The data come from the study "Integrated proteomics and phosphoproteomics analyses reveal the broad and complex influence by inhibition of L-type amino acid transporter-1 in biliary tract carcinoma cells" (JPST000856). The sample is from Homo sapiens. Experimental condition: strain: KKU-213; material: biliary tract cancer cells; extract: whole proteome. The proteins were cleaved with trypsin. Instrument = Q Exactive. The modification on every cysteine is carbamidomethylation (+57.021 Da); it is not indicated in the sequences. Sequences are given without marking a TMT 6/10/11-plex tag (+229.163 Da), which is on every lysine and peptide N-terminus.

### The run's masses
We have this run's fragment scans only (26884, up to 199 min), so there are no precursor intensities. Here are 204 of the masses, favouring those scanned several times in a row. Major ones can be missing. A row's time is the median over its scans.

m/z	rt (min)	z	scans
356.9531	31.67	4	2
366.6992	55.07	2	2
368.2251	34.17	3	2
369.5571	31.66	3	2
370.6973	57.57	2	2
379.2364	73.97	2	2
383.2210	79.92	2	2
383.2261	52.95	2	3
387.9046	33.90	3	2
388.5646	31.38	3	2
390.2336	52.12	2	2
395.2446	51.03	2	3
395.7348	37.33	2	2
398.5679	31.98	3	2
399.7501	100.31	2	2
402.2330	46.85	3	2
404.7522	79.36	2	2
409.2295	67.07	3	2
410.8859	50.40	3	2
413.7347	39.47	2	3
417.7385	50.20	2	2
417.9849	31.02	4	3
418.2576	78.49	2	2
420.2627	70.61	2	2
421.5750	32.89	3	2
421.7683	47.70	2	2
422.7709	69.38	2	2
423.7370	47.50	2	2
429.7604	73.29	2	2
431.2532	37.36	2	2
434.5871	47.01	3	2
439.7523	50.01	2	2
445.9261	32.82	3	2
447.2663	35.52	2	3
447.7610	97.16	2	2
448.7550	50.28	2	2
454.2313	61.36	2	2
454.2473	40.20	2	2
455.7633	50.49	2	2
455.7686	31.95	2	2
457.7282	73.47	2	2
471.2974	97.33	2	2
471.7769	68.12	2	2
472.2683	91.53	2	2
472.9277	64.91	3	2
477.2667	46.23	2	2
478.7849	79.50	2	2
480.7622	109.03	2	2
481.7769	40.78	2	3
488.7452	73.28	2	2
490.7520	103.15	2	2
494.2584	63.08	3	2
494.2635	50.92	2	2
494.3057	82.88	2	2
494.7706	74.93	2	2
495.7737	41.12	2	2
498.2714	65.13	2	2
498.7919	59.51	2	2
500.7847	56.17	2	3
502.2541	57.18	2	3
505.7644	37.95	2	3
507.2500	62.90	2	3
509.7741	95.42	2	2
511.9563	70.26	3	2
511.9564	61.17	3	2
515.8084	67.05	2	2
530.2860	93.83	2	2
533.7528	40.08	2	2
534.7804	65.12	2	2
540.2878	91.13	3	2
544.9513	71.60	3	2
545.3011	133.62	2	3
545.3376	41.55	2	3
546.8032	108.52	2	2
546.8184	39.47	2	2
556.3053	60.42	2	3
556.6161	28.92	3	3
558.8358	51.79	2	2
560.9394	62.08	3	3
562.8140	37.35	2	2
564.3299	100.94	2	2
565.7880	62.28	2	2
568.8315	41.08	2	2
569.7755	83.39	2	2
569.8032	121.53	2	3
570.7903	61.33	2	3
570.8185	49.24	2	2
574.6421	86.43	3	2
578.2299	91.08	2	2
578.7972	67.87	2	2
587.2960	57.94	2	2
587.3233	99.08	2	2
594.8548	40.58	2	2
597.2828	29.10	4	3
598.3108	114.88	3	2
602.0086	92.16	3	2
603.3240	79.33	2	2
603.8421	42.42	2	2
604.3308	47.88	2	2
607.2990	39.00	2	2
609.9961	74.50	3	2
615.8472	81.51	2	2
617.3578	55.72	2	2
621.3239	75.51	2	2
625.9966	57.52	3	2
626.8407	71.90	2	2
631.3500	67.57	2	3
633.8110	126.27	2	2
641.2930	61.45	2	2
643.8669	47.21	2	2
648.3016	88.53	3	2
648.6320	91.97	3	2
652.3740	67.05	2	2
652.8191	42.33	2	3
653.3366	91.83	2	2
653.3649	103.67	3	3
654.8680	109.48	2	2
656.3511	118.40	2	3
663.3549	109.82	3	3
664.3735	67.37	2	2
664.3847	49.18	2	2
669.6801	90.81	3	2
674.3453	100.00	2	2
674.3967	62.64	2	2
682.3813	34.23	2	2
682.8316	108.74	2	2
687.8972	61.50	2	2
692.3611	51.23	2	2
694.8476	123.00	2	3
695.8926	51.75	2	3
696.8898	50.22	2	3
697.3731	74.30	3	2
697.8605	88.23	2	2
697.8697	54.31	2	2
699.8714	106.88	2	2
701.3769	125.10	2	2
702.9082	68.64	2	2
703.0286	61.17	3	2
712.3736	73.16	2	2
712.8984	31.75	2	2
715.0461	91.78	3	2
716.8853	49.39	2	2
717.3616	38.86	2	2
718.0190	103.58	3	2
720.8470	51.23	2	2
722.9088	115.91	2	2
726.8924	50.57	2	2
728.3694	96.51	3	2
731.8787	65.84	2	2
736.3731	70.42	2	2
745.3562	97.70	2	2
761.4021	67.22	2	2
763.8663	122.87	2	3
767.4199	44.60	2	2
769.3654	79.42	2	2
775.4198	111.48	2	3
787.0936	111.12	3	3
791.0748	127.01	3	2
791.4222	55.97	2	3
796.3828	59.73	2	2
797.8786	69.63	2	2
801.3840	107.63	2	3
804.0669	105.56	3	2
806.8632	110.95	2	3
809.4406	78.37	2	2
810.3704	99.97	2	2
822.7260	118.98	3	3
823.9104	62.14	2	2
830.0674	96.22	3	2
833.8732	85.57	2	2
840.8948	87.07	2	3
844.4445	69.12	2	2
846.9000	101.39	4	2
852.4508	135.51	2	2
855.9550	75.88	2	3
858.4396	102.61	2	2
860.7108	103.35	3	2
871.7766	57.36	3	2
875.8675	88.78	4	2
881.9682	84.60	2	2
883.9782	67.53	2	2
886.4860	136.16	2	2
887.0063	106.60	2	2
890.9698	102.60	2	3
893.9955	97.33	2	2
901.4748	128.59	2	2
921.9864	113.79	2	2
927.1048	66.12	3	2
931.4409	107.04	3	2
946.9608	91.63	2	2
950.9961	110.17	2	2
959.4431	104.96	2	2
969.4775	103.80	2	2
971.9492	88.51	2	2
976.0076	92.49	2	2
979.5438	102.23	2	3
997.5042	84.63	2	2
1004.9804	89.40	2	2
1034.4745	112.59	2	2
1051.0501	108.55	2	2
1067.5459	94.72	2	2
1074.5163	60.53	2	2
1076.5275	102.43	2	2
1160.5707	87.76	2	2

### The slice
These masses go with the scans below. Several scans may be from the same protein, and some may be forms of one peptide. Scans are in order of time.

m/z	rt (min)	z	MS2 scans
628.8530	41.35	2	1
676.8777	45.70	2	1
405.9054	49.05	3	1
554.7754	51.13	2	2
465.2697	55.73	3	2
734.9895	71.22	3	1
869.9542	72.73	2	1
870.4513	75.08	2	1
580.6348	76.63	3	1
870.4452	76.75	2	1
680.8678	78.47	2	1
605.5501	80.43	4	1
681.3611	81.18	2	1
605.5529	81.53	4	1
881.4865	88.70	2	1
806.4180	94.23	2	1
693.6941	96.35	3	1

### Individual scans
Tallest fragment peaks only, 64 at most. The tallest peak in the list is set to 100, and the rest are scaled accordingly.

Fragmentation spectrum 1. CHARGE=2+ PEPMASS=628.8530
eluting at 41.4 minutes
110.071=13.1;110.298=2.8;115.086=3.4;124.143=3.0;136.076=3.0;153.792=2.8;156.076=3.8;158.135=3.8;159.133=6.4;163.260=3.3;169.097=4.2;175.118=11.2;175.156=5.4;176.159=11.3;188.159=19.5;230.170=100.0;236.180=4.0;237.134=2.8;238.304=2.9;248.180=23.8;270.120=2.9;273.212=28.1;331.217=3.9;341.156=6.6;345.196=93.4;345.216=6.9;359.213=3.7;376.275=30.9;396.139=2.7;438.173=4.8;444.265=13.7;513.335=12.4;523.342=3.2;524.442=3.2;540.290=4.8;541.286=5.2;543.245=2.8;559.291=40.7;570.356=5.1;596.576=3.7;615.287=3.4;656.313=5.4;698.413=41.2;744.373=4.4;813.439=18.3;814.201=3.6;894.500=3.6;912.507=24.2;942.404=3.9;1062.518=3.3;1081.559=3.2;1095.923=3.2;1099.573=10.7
Suggested sequence: N[Deamidated]VN[Deamidated]AGGHK
Match confidence: very high
Protein: Non-selective voltage-gated ion channel VDAC1 (VDAC1, P21796)
Identified fragments:
230.170: tag ion
345.196: b1
698.413: y5
559.291: b3
376.275: y1
912.507: y7
813.439: y6
444.265: b2
110.071: immonium H
513.335: y2
541.286: b3-H2O
570.356: y3
744.373: b6

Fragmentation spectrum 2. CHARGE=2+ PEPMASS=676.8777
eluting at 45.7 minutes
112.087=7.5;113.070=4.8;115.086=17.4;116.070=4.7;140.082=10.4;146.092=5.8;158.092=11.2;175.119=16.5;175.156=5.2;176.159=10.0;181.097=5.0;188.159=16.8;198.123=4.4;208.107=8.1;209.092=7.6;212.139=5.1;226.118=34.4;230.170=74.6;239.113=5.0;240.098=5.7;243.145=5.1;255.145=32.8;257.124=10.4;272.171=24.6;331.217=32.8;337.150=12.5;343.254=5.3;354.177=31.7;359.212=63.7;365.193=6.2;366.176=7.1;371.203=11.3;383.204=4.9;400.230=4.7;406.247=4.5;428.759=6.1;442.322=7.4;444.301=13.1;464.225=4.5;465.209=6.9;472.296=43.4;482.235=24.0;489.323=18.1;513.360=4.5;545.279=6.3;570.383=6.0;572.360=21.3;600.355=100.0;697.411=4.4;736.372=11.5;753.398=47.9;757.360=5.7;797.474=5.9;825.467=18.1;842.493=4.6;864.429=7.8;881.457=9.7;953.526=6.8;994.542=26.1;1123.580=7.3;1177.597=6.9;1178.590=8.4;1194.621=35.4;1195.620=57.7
Suggested sequence: ELQPQQQPR
Match confidence: very high
Protein: Afadin (AFDN, P55196)
Identified fragments:
600.355: b3
230.170: tag ion
359.212: b1
753.398: y6
472.296: b2
226.118: internal QP
331.217: a1
255.145: y2-NH3
354.177: internal QPQ
994.542: y8
272.171: y2
482.235: internal QPQQ
572.360: a3
825.467: b5
175.119: y1
444.301: a2
736.372: y6-NH3
158.092: y1-NH3
257.124: internal QQ
881.457: y7
864.429: y7-NH3
112.087: immonium R-NH3
953.526: b6
797.474: a5
383.204: y3-NH3
400.230: y3
198.123: internal QP-CO
697.411: b4

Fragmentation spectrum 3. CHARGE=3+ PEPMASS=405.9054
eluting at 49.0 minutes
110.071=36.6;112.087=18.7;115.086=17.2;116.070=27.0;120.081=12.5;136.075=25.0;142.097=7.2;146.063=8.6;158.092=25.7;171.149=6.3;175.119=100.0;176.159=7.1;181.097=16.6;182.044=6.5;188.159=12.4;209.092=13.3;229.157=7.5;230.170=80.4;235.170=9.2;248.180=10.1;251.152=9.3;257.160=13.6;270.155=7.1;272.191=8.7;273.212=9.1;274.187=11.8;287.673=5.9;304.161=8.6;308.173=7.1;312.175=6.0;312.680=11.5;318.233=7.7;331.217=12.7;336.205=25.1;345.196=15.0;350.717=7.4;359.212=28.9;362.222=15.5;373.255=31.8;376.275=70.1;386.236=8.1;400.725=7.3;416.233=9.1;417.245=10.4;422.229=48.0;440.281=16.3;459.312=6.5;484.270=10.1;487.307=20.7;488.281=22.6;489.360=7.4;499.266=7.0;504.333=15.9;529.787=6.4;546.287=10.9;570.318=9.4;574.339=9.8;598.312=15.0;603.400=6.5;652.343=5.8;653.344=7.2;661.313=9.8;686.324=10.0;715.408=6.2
Suggested sequence: DRNLDVVR
Match confidence: very high
Protein: RNA-binding protein 42 (RBM42, Q9BTD8)
Identified fragments:
175.119: y1
230.170: tag ion
422.229: b5²⁺
373.255: y3
158.092: y1-NH3
488.281: y4
112.087: immonium R-NH3
345.196: b1
598.312: b3-NH3
257.160: y2-NH3
274.187: y2
484.270: b2-NH3
251.152: b2²⁺
308.173: b3²⁺
715.408: y6

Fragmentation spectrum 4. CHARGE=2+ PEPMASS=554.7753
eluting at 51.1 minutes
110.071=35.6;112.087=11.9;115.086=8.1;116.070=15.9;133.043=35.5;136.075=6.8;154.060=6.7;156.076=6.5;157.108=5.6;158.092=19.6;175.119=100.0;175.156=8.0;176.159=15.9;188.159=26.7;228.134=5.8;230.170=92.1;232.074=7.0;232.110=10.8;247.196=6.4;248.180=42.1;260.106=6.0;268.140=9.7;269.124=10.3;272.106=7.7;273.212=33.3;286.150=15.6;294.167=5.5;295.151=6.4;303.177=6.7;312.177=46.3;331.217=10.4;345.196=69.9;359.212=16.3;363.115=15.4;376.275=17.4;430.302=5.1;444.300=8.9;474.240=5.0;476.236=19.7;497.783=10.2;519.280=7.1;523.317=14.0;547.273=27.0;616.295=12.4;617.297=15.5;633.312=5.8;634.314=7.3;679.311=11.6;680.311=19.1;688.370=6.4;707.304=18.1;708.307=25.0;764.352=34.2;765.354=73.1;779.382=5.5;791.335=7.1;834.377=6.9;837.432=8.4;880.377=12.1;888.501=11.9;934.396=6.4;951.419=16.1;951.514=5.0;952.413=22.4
Suggested sequence: N[Deamidated]MACVQR
Match confidence: very high
Protein: Transgelin-2 (TAGLN2, P37802)
Identified fragments:
175.119: y1
230.170: tag ion
345.196: b1
133.043: immonium C(cam)
764.352: y6
547.273: b3
476.236: b2
158.092: y1-NH3
707.304: b4
286.150: y2-NH3
363.115: internal MAC
112.087: immonium R-NH3
679.311: a4
519.280: a3
303.177: y2
633.312: y5
157.108: y1-H2O

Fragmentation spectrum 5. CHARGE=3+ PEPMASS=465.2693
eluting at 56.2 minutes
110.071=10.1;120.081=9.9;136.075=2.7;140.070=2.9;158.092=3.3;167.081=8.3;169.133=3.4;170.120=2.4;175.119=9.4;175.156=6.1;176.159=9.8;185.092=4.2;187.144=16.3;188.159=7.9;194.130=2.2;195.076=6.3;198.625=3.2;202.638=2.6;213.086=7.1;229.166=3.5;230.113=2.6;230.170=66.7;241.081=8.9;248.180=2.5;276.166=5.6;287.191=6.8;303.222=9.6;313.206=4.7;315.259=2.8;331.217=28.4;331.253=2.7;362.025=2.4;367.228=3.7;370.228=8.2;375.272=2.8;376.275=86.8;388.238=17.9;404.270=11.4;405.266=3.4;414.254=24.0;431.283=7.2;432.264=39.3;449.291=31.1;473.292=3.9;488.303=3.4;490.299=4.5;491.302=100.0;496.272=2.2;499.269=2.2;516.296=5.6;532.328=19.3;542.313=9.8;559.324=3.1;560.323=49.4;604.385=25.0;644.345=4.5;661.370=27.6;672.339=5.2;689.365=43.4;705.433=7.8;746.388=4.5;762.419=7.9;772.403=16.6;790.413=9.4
Suggested sequence: TTQETIDK
Match confidence: very high
Protein: Adipogenesis regulatory factor (ADIRF, Q15847)
Identified fragments:
491.302: y2
376.275: y1
230.170: tag ion
560.323: b3
689.365: b4
432.264: b2
331.217: b1
661.370: a4
604.385: y3
414.254: b2-H2O
532.328: a3
772.403: b5-H2O
404.270: a2
542.313: b3-H2O
303.222: a1
790.413: b5
762.419: a5
705.433: y4
672.339: b4-NH3
473.292: y2-H2O
230.113: internal TQ

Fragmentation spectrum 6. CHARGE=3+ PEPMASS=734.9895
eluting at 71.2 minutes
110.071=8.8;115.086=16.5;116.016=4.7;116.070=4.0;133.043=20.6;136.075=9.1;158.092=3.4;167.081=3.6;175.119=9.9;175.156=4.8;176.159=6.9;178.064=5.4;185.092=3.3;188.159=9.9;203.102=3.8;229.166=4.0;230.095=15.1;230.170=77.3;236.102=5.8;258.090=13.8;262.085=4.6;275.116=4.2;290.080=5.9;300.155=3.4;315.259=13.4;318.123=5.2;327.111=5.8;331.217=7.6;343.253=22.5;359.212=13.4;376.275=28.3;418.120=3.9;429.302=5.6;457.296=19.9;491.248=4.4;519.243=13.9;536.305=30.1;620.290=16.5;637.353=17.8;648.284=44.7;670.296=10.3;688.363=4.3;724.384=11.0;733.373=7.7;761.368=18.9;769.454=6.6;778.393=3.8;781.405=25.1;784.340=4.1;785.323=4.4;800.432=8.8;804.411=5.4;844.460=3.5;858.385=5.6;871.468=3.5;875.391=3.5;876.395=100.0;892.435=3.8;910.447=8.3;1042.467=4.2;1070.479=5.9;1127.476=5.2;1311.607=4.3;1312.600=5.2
Suggested sequence: ECELDPCCEGSTCK
Match confidence: very high
Protein: Disintegrin and metalloproteinase domain-containing protein 9 (ADAM9, Q13443)
Identified fragments:
876.395: b5
230.170: tag ion
648.284: b3
536.305: y2
376.275: y1
781.405: y5
133.043: immonium C(cam)
761.368: b4
637.353: y3
620.290: a3
230.095: internal PC-CO
519.243: b2
258.090: internal PC
359.212: b1
724.384: y4
910.447: y6
733.373: a4
331.217: a1
290.080: internal CE
1070.479: y7
858.385: b5-H2O
262.085: internal TC
491.248: a2
418.120: internal PCC
892.435: y6-H2O

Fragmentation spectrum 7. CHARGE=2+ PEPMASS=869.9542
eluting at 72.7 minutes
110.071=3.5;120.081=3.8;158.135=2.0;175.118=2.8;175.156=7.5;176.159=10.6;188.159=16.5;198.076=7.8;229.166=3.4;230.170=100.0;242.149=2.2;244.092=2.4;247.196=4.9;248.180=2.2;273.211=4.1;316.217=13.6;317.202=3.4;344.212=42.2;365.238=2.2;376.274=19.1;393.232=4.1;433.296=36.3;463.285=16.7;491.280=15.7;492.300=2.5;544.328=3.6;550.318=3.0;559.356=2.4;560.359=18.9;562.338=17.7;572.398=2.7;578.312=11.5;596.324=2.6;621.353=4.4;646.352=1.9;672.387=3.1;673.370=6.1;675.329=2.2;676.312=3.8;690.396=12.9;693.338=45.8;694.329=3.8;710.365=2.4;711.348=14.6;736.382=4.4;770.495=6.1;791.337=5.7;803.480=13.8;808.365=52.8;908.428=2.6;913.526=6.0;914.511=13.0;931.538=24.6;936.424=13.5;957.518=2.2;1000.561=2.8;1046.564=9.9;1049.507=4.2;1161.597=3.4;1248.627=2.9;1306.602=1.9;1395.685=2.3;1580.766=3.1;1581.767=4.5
Suggested sequence: NFSDN[Deamidated]QLQEGK
Match confidence: very high
Protein: Transgelin-2 (TAGLN2, P37802)
Identified fragments:
230.170: tag ion
808.365: b5
693.338: b4
344.212: b1
433.296: y2
931.538: y6
376.274: y1
562.338: y3
463.285: a2
491.280: b2
803.480: y5
316.217: a1
936.424: b6
914.511: y6-NH3
690.396: y4
578.312: b3
1046.564: y7
673.370: y4-NH3
913.526: y6-H2O
791.337: b5-NH3
1049.507: b7
120.081: immonium F
676.312: b4-NH3
544.328: y3-H2O
1161.597: y8
672.387: y4-H2O
550.318: a3
1248.627: y9
908.428: a6
244.092: internal N[Deamidated]Q
1395.685: y10
675.329: b4-H2O
242.149: internal QL
1306.602: b9

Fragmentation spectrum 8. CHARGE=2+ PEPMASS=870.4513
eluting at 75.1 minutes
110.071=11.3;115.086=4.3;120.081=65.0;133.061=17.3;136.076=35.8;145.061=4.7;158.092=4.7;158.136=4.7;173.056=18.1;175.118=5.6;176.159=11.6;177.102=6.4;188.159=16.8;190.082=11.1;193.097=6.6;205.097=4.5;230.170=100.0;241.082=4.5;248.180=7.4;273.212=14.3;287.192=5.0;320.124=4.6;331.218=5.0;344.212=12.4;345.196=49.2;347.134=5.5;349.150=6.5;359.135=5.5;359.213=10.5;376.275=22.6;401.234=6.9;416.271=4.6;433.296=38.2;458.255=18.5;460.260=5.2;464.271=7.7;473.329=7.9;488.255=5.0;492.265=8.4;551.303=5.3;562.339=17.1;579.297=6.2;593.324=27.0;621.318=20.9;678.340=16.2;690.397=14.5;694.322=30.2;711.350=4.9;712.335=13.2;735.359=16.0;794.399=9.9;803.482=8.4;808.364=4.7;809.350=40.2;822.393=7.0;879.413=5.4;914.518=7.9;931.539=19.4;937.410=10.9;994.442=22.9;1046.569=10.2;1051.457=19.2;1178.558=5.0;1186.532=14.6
Relative to scan 7, this peptide measures about 0.99 Da heavier. Recurring here: scan 7's y1, y2, y3, y4, y5, y6 and y7. Moved by the same mass: that scan's b2 to 492.265, b3 to 579.297, b4 to 694.322, b5 to 809.350, b6 to 937.410.
Suggested sequence: N[Deamidated]FSDN[Deamidated]QLQEGK
Match confidence: high
Protein: Transgelin-2 (TAGLN2, P37802)
Identified fragments:
230.170: tag ion
120.081: immonium F
345.196: b1
809.350: b5
433.296: y2
694.322: b4
376.275: y1
931.539: y6
562.339: y3
690.397: y4
937.410: b6
1046.569: y7
492.265: b2
803.482: y5
914.518: y6-NH3
464.271: a2
579.297: b3
551.303: a3
1178.558: b8
416.271: y2-NH3

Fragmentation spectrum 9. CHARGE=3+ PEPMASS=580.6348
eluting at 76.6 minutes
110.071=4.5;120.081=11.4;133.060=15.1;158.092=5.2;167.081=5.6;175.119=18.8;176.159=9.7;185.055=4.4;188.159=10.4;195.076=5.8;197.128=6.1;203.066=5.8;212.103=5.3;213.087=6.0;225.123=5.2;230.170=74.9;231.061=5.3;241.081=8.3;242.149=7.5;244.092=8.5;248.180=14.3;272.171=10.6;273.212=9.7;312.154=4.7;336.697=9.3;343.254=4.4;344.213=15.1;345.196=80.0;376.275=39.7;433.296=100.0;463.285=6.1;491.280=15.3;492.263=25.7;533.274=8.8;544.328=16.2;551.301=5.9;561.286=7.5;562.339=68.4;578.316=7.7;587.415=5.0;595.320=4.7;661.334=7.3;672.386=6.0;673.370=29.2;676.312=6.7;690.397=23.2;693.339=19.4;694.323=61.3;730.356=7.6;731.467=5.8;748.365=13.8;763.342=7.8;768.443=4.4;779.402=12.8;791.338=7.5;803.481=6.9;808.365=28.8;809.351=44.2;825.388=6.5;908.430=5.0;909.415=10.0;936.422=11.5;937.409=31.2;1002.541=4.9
The same neutral mass as scan 8, in a different charge state, but 2 min later. Recurring here: scan 8's b4, b5, b6, y1, y2, y3, y4 and y5.
Suggested sequence: N[Deamidated]FSDN[Deamidated]QLQEGK
Match confidence: moderate
Other contenders: NFSDN[Deamidated]Q[Deamidated]LQEGK, very low; N[Deamidated]FSDNQ[Deamidated]LQEGK, very low
Protein: Transgelin-2 (TAGLN2, P37802)
Identified fragments (best match):
433.296: y2
345.196: b1
230.170: tag ion
562.339: y3
694.323: b4
809.351: b5
376.275: y1
937.409: b6
673.370: y4-NH3
492.263: b2
690.397: y4
544.328: y3-H2O
120.081: immonium F
909.415: a6
336.697: y4-H2O²⁺
244.092: internal N[Deamidated]Q
791.338: b5-H2O
242.149: internal QL
561.286: b3-H2O
803.481: y5
676.312: b4-H2O
672.386: y4-H2O
551.301: a3
203.066: internal SD
231.061: internal DN[Deamidated]
185.055: internal SD-H2O

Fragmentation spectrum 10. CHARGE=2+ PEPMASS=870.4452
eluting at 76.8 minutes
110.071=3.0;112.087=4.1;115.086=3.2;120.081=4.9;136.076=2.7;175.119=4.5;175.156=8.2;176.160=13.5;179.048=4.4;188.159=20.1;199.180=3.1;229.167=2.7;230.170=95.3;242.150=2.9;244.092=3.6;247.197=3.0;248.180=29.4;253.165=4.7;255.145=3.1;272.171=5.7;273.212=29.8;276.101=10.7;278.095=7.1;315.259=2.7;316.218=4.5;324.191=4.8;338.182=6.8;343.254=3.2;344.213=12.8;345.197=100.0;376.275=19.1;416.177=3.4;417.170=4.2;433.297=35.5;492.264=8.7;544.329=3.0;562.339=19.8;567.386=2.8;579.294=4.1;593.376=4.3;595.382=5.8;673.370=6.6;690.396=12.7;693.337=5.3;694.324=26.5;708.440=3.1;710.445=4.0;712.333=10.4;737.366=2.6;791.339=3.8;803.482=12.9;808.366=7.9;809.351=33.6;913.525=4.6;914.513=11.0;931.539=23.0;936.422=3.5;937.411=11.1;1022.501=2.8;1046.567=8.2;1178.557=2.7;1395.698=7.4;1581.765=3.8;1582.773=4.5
The same precursor as scan 8, but 2 min later. The peaks in common include that scan's b8, y1, y2, y3, y4, y5, y6 and y7.
Suggested sequence: N[Deamidated]FSDN[Deamidated]QLQEGK
Match confidence: very high
Protein: Transgelin-2 (TAGLN2, P37802)
Identified fragments:
345.197: b1
230.170: tag ion
433.297: y2
809.351: b5
694.324: b4
931.539: y6
562.339: y3
376.275: y1
803.482: y5
690.396: y4
937.411: b6
914.513: y6-NH3
492.264: b2
1046.567: y7
1395.698: y10
673.370: y4-NH3
120.081: immonium F
913.525: y6-H2O
579.294: b3
791.339: b5-H2O
244.092: internal N[Deamidated]Q
544.329: y3-H2O
242.150: internal QL
1178.557: b8

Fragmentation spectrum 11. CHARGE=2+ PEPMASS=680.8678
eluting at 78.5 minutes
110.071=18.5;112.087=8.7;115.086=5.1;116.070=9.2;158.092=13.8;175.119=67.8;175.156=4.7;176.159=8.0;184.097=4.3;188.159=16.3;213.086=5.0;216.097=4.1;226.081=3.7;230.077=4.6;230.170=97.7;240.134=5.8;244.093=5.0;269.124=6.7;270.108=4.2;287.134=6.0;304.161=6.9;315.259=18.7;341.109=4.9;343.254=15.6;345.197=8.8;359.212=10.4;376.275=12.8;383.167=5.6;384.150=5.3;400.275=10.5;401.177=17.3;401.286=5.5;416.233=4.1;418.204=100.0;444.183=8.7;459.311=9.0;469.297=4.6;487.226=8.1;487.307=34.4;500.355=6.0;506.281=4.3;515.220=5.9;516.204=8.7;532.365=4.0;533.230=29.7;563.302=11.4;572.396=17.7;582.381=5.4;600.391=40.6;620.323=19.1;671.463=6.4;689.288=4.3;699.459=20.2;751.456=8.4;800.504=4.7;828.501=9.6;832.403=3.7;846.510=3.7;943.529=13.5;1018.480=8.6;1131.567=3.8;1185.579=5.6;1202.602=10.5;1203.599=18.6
Suggested sequence: LGSLVEN[Deamidated]NER
Match confidence: very high
Protein: Eukaryotic translation initiation factor 3 subunit C (EIF3C, Q99613) (or a close relative)
Identified fragments:
418.204: y3
230.170: tag ion
175.119: y1
600.391: b4
487.307: b3
533.230: y4
699.459: b5
315.259: a1
572.396: a4
401.177: y3-NH3
343.254: b1
158.092: y1-NH3
943.529: b7
400.275: b2
828.501: b6
459.311: a3
112.087: immonium R-NH3
516.204: y4-NH3
1018.480: y9
304.161: y2
671.463: a5
287.134: y2-NH3
515.220: y4-H2O
582.381: b4-H2O
244.093: internal NE
800.504: a6
469.297: b3-H2O
230.077: internal N[Deamidated]N
216.097: internal NE-CO
226.081: internal NE-H2O

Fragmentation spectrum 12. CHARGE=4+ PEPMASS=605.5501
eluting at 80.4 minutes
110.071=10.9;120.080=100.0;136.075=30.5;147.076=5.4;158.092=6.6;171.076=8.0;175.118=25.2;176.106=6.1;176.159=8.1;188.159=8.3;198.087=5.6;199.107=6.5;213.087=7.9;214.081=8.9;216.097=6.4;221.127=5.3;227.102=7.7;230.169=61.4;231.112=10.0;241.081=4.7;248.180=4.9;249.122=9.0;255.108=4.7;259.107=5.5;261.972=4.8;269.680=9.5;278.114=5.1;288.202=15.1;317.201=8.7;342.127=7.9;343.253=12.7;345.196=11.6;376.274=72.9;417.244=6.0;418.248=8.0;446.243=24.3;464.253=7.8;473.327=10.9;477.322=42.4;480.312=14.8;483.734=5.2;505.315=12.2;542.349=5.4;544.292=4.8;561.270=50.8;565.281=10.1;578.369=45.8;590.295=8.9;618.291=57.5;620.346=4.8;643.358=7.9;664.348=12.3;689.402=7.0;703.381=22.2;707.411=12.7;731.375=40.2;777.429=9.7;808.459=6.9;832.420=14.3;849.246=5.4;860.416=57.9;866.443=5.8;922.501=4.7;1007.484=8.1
Suggested sequence: SEN[Deamidated]GLEFTSSGSANTETTK
Match confidence: very high
Protein: Non-selective voltage-gated ion channel VDAC1 (VDAC1, P21796)
Identified fragments:
120.080: immonium F
376.274: y1
230.169: tag ion
860.416: b6
618.291: b4
561.270: b3
578.369: y3
477.322: y2
731.375: b5
446.243: b2
703.381: a5
832.420: a6
707.411: y4
231.112: internal FT-H2O
249.122: internal FT
590.295: a4
317.201: b1
1007.484: b7
418.248: a2
689.402: y4-H2O
808.459: y5
216.097: internal NT
198.087: internal NT-H2O
221.127: internal FT-CO
922.501: y6

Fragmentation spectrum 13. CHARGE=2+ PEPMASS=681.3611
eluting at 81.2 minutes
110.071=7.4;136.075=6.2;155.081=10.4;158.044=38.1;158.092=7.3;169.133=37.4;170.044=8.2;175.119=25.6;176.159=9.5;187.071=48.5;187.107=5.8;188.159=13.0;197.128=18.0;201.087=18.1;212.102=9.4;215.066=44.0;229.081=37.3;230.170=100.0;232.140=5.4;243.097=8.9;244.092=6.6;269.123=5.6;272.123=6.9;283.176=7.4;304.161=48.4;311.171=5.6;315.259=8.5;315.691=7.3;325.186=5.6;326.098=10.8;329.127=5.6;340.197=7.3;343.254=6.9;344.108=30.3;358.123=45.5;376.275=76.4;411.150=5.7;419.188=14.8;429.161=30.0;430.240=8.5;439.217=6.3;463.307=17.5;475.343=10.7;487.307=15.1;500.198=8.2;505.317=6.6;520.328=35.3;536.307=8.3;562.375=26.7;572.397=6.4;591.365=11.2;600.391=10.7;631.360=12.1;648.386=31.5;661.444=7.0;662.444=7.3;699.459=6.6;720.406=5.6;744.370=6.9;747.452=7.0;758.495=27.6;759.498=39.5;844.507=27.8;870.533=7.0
Compared with scan 11, this peptide measures about 0.99 Da heavier. The peaks in common include scan 11's b1, b3, b4, b5, y1 and y2. Moved by the same mass: scan 11's y3 to 419.188.
Suggested sequence: LGSLVEN[Deamidated]N[Deamidated]ER
Match confidence: moderate
Protein: Eukaryotic translation initiation factor 3 subunit C (EIF3C, Q99613) (or a close relative), if the peptide is right
Identified fragments:
230.170: tag ion
304.161: y2
175.119: y1
487.307: b3
419.188: y3
600.391: b4
315.259: a1
158.092: y1-NH3
343.254: b1
699.459: b5
572.397: a4

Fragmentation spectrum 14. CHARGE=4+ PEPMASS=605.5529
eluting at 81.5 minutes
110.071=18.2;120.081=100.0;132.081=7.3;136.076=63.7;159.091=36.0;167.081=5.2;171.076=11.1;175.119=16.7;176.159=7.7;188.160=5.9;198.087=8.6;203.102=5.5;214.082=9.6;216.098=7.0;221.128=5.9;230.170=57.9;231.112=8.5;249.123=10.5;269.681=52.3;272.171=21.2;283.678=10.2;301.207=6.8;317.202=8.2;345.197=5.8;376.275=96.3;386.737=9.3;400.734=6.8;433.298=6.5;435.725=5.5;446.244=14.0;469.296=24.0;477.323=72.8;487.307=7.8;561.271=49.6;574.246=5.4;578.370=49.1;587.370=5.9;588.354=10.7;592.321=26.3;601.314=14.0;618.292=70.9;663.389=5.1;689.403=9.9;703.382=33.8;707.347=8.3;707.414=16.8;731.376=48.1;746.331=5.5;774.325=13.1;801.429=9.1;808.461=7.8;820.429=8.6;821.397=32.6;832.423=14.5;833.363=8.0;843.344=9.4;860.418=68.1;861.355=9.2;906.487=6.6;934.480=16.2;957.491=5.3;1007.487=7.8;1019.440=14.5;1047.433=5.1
Same precursor as scan 12. The peaks in common include that scan's b5, b6, b7, y1, y2, y3, y4 and y5.
Suggested sequence: SEN[Deamidated]GLEFTSSGSANTETTK
Match confidence: very high
Protein: Non-selective voltage-gated ion channel VDAC1 (VDAC1, P21796)
Identified fragments:
120.081: immonium F
376.275: y1
477.323: y2
618.292: b4
860.418: b6
230.170: tag ion
561.271: b3
578.370: y3
731.376: b5
703.382: a5
707.414: y4
832.423: a6
446.244: b2
249.123: internal FT
689.403: y4-H2O
198.087: internal NT-H2O
231.112: internal FT-H2O
317.202: b1
1007.487: b7
808.461: y5
216.098: internal NT
221.128: internal FT-CO
203.102: internal TT

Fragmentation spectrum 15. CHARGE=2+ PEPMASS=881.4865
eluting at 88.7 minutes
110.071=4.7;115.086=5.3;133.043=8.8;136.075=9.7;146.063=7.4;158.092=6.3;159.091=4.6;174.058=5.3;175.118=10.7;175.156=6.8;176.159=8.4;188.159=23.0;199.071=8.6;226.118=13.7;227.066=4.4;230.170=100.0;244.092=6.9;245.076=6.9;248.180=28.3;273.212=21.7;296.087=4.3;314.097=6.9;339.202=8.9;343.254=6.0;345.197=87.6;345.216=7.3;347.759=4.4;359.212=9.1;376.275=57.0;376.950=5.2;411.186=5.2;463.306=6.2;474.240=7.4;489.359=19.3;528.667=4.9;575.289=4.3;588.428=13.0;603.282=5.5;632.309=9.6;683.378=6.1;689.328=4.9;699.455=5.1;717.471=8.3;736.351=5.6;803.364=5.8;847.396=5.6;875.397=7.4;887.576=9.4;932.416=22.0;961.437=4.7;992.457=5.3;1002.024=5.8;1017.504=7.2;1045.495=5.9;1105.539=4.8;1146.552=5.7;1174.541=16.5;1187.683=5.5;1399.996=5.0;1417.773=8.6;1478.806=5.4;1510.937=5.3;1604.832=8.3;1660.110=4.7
Suggested sequence: no peptide assigned

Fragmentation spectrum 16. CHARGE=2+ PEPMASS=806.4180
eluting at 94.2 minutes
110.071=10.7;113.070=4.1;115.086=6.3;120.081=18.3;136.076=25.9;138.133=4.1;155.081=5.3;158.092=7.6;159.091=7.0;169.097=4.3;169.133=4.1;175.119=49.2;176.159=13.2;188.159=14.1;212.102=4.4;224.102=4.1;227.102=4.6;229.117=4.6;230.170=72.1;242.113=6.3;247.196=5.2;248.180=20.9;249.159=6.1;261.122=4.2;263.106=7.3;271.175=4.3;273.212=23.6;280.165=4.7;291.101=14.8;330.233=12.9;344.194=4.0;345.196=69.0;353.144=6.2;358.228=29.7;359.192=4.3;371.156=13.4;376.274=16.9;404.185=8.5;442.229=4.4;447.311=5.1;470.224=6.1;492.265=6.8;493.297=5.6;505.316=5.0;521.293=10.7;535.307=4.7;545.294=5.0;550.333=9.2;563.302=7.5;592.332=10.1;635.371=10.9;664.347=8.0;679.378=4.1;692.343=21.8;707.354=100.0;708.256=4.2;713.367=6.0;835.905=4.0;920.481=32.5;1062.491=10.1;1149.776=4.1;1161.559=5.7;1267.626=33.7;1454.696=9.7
Suggested sequence: N[Deamidated]FAEPGSEVYLR
Match confidence: very high
Protein: Glycogen debranching enzyme (AGL, P35573)
Identified fragments:
230.170: tag ion
345.196: b1
175.119: y1
1267.626: y11
920.481: y8
136.076: immonium Y
692.343: b4
120.081: immonium F
371.156: internal EPGS
1062.491: b8
550.333: y4
664.347: a4
158.092: y1-NH3
563.302: b3
492.265: b2
242.113: internal PGS
470.224: internal PGSEV
1161.559: b9
545.294: b3-H2O
535.307: a3
271.175: y2-NH3
224.102: internal PGS-H2O
679.378: y5

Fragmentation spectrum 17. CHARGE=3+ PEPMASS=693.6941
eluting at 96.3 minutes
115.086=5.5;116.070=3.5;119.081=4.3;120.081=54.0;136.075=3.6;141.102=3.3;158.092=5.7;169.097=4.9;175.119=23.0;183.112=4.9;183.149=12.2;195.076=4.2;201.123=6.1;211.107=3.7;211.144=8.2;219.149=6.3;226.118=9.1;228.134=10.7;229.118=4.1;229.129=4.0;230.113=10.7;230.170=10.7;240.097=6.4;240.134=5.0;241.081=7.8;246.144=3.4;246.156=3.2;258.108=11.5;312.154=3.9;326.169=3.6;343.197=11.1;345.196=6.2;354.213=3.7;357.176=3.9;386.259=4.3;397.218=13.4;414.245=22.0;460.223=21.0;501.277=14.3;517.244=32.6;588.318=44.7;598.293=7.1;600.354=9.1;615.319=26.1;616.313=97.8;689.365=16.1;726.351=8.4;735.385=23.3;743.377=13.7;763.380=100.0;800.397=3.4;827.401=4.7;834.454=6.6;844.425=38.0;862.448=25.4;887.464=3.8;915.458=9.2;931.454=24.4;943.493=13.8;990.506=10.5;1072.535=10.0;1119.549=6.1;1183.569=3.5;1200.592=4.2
Suggested sequence: not identified

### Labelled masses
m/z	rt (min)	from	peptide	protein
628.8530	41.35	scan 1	N[Deamidated]VN[Deamidated]AGGHK	VDAC1
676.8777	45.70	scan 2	ELQPQQQPR	AFDN
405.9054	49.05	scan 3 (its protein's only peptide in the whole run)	DRNLDVVR	RBM42 (rests on one peptide)
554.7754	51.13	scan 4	N[Deamidated]MACVQR	TAGLN2
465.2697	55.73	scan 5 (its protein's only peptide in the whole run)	TTQETIDK	ADIRF (rests on one peptide)
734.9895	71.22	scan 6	ECELDPCCEGSTCK	ADAM9
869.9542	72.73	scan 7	NFSDN[Deamidated]QLQEGK	TAGLN2
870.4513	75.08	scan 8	N[Deamidated]FSDN[Deamidated]QLQEGK	TAGLN2
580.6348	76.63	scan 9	N[Deamidated]FSDN[Deamidated]QLQEGK (site uncertain)	TAGLN2
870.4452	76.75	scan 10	N[Deamidated]FSDN[Deamidated]QLQEGK	TAGLN2
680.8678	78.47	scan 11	LGSLVEN[Deamidated]NER	EIF3C (or a close relative)
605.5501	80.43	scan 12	SEN[Deamidated]GLEFTSSGSANTETTK	VDAC1
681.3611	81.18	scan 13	LGSLVEN[Deamidated]N[Deamidated]ER (uncertain)	EIF3C (or a close relative), if the peptide is right
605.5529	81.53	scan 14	SEN[Deamidated]GLEFTSSGSANTETTK	VDAC1
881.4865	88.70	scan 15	unlabelled	-
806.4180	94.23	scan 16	N[Deamidated]FAEPGSEVYLR	AGL
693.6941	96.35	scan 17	unlabelled	-

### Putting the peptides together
- Scans 1, 12 and 14: 2 peptides of Non-selective voltage-gated ion channel VDAC1 (VDAC1, P21796). These scans cover residues 35-53 and 267-274 of its 283 residues.
- Scans 4, 7, 8, 9 and 10: 2 peptides of Transgelin-2 (TAGLN2, P37802). These scans cover residues 121-127 and 161-171 of its 199 residues.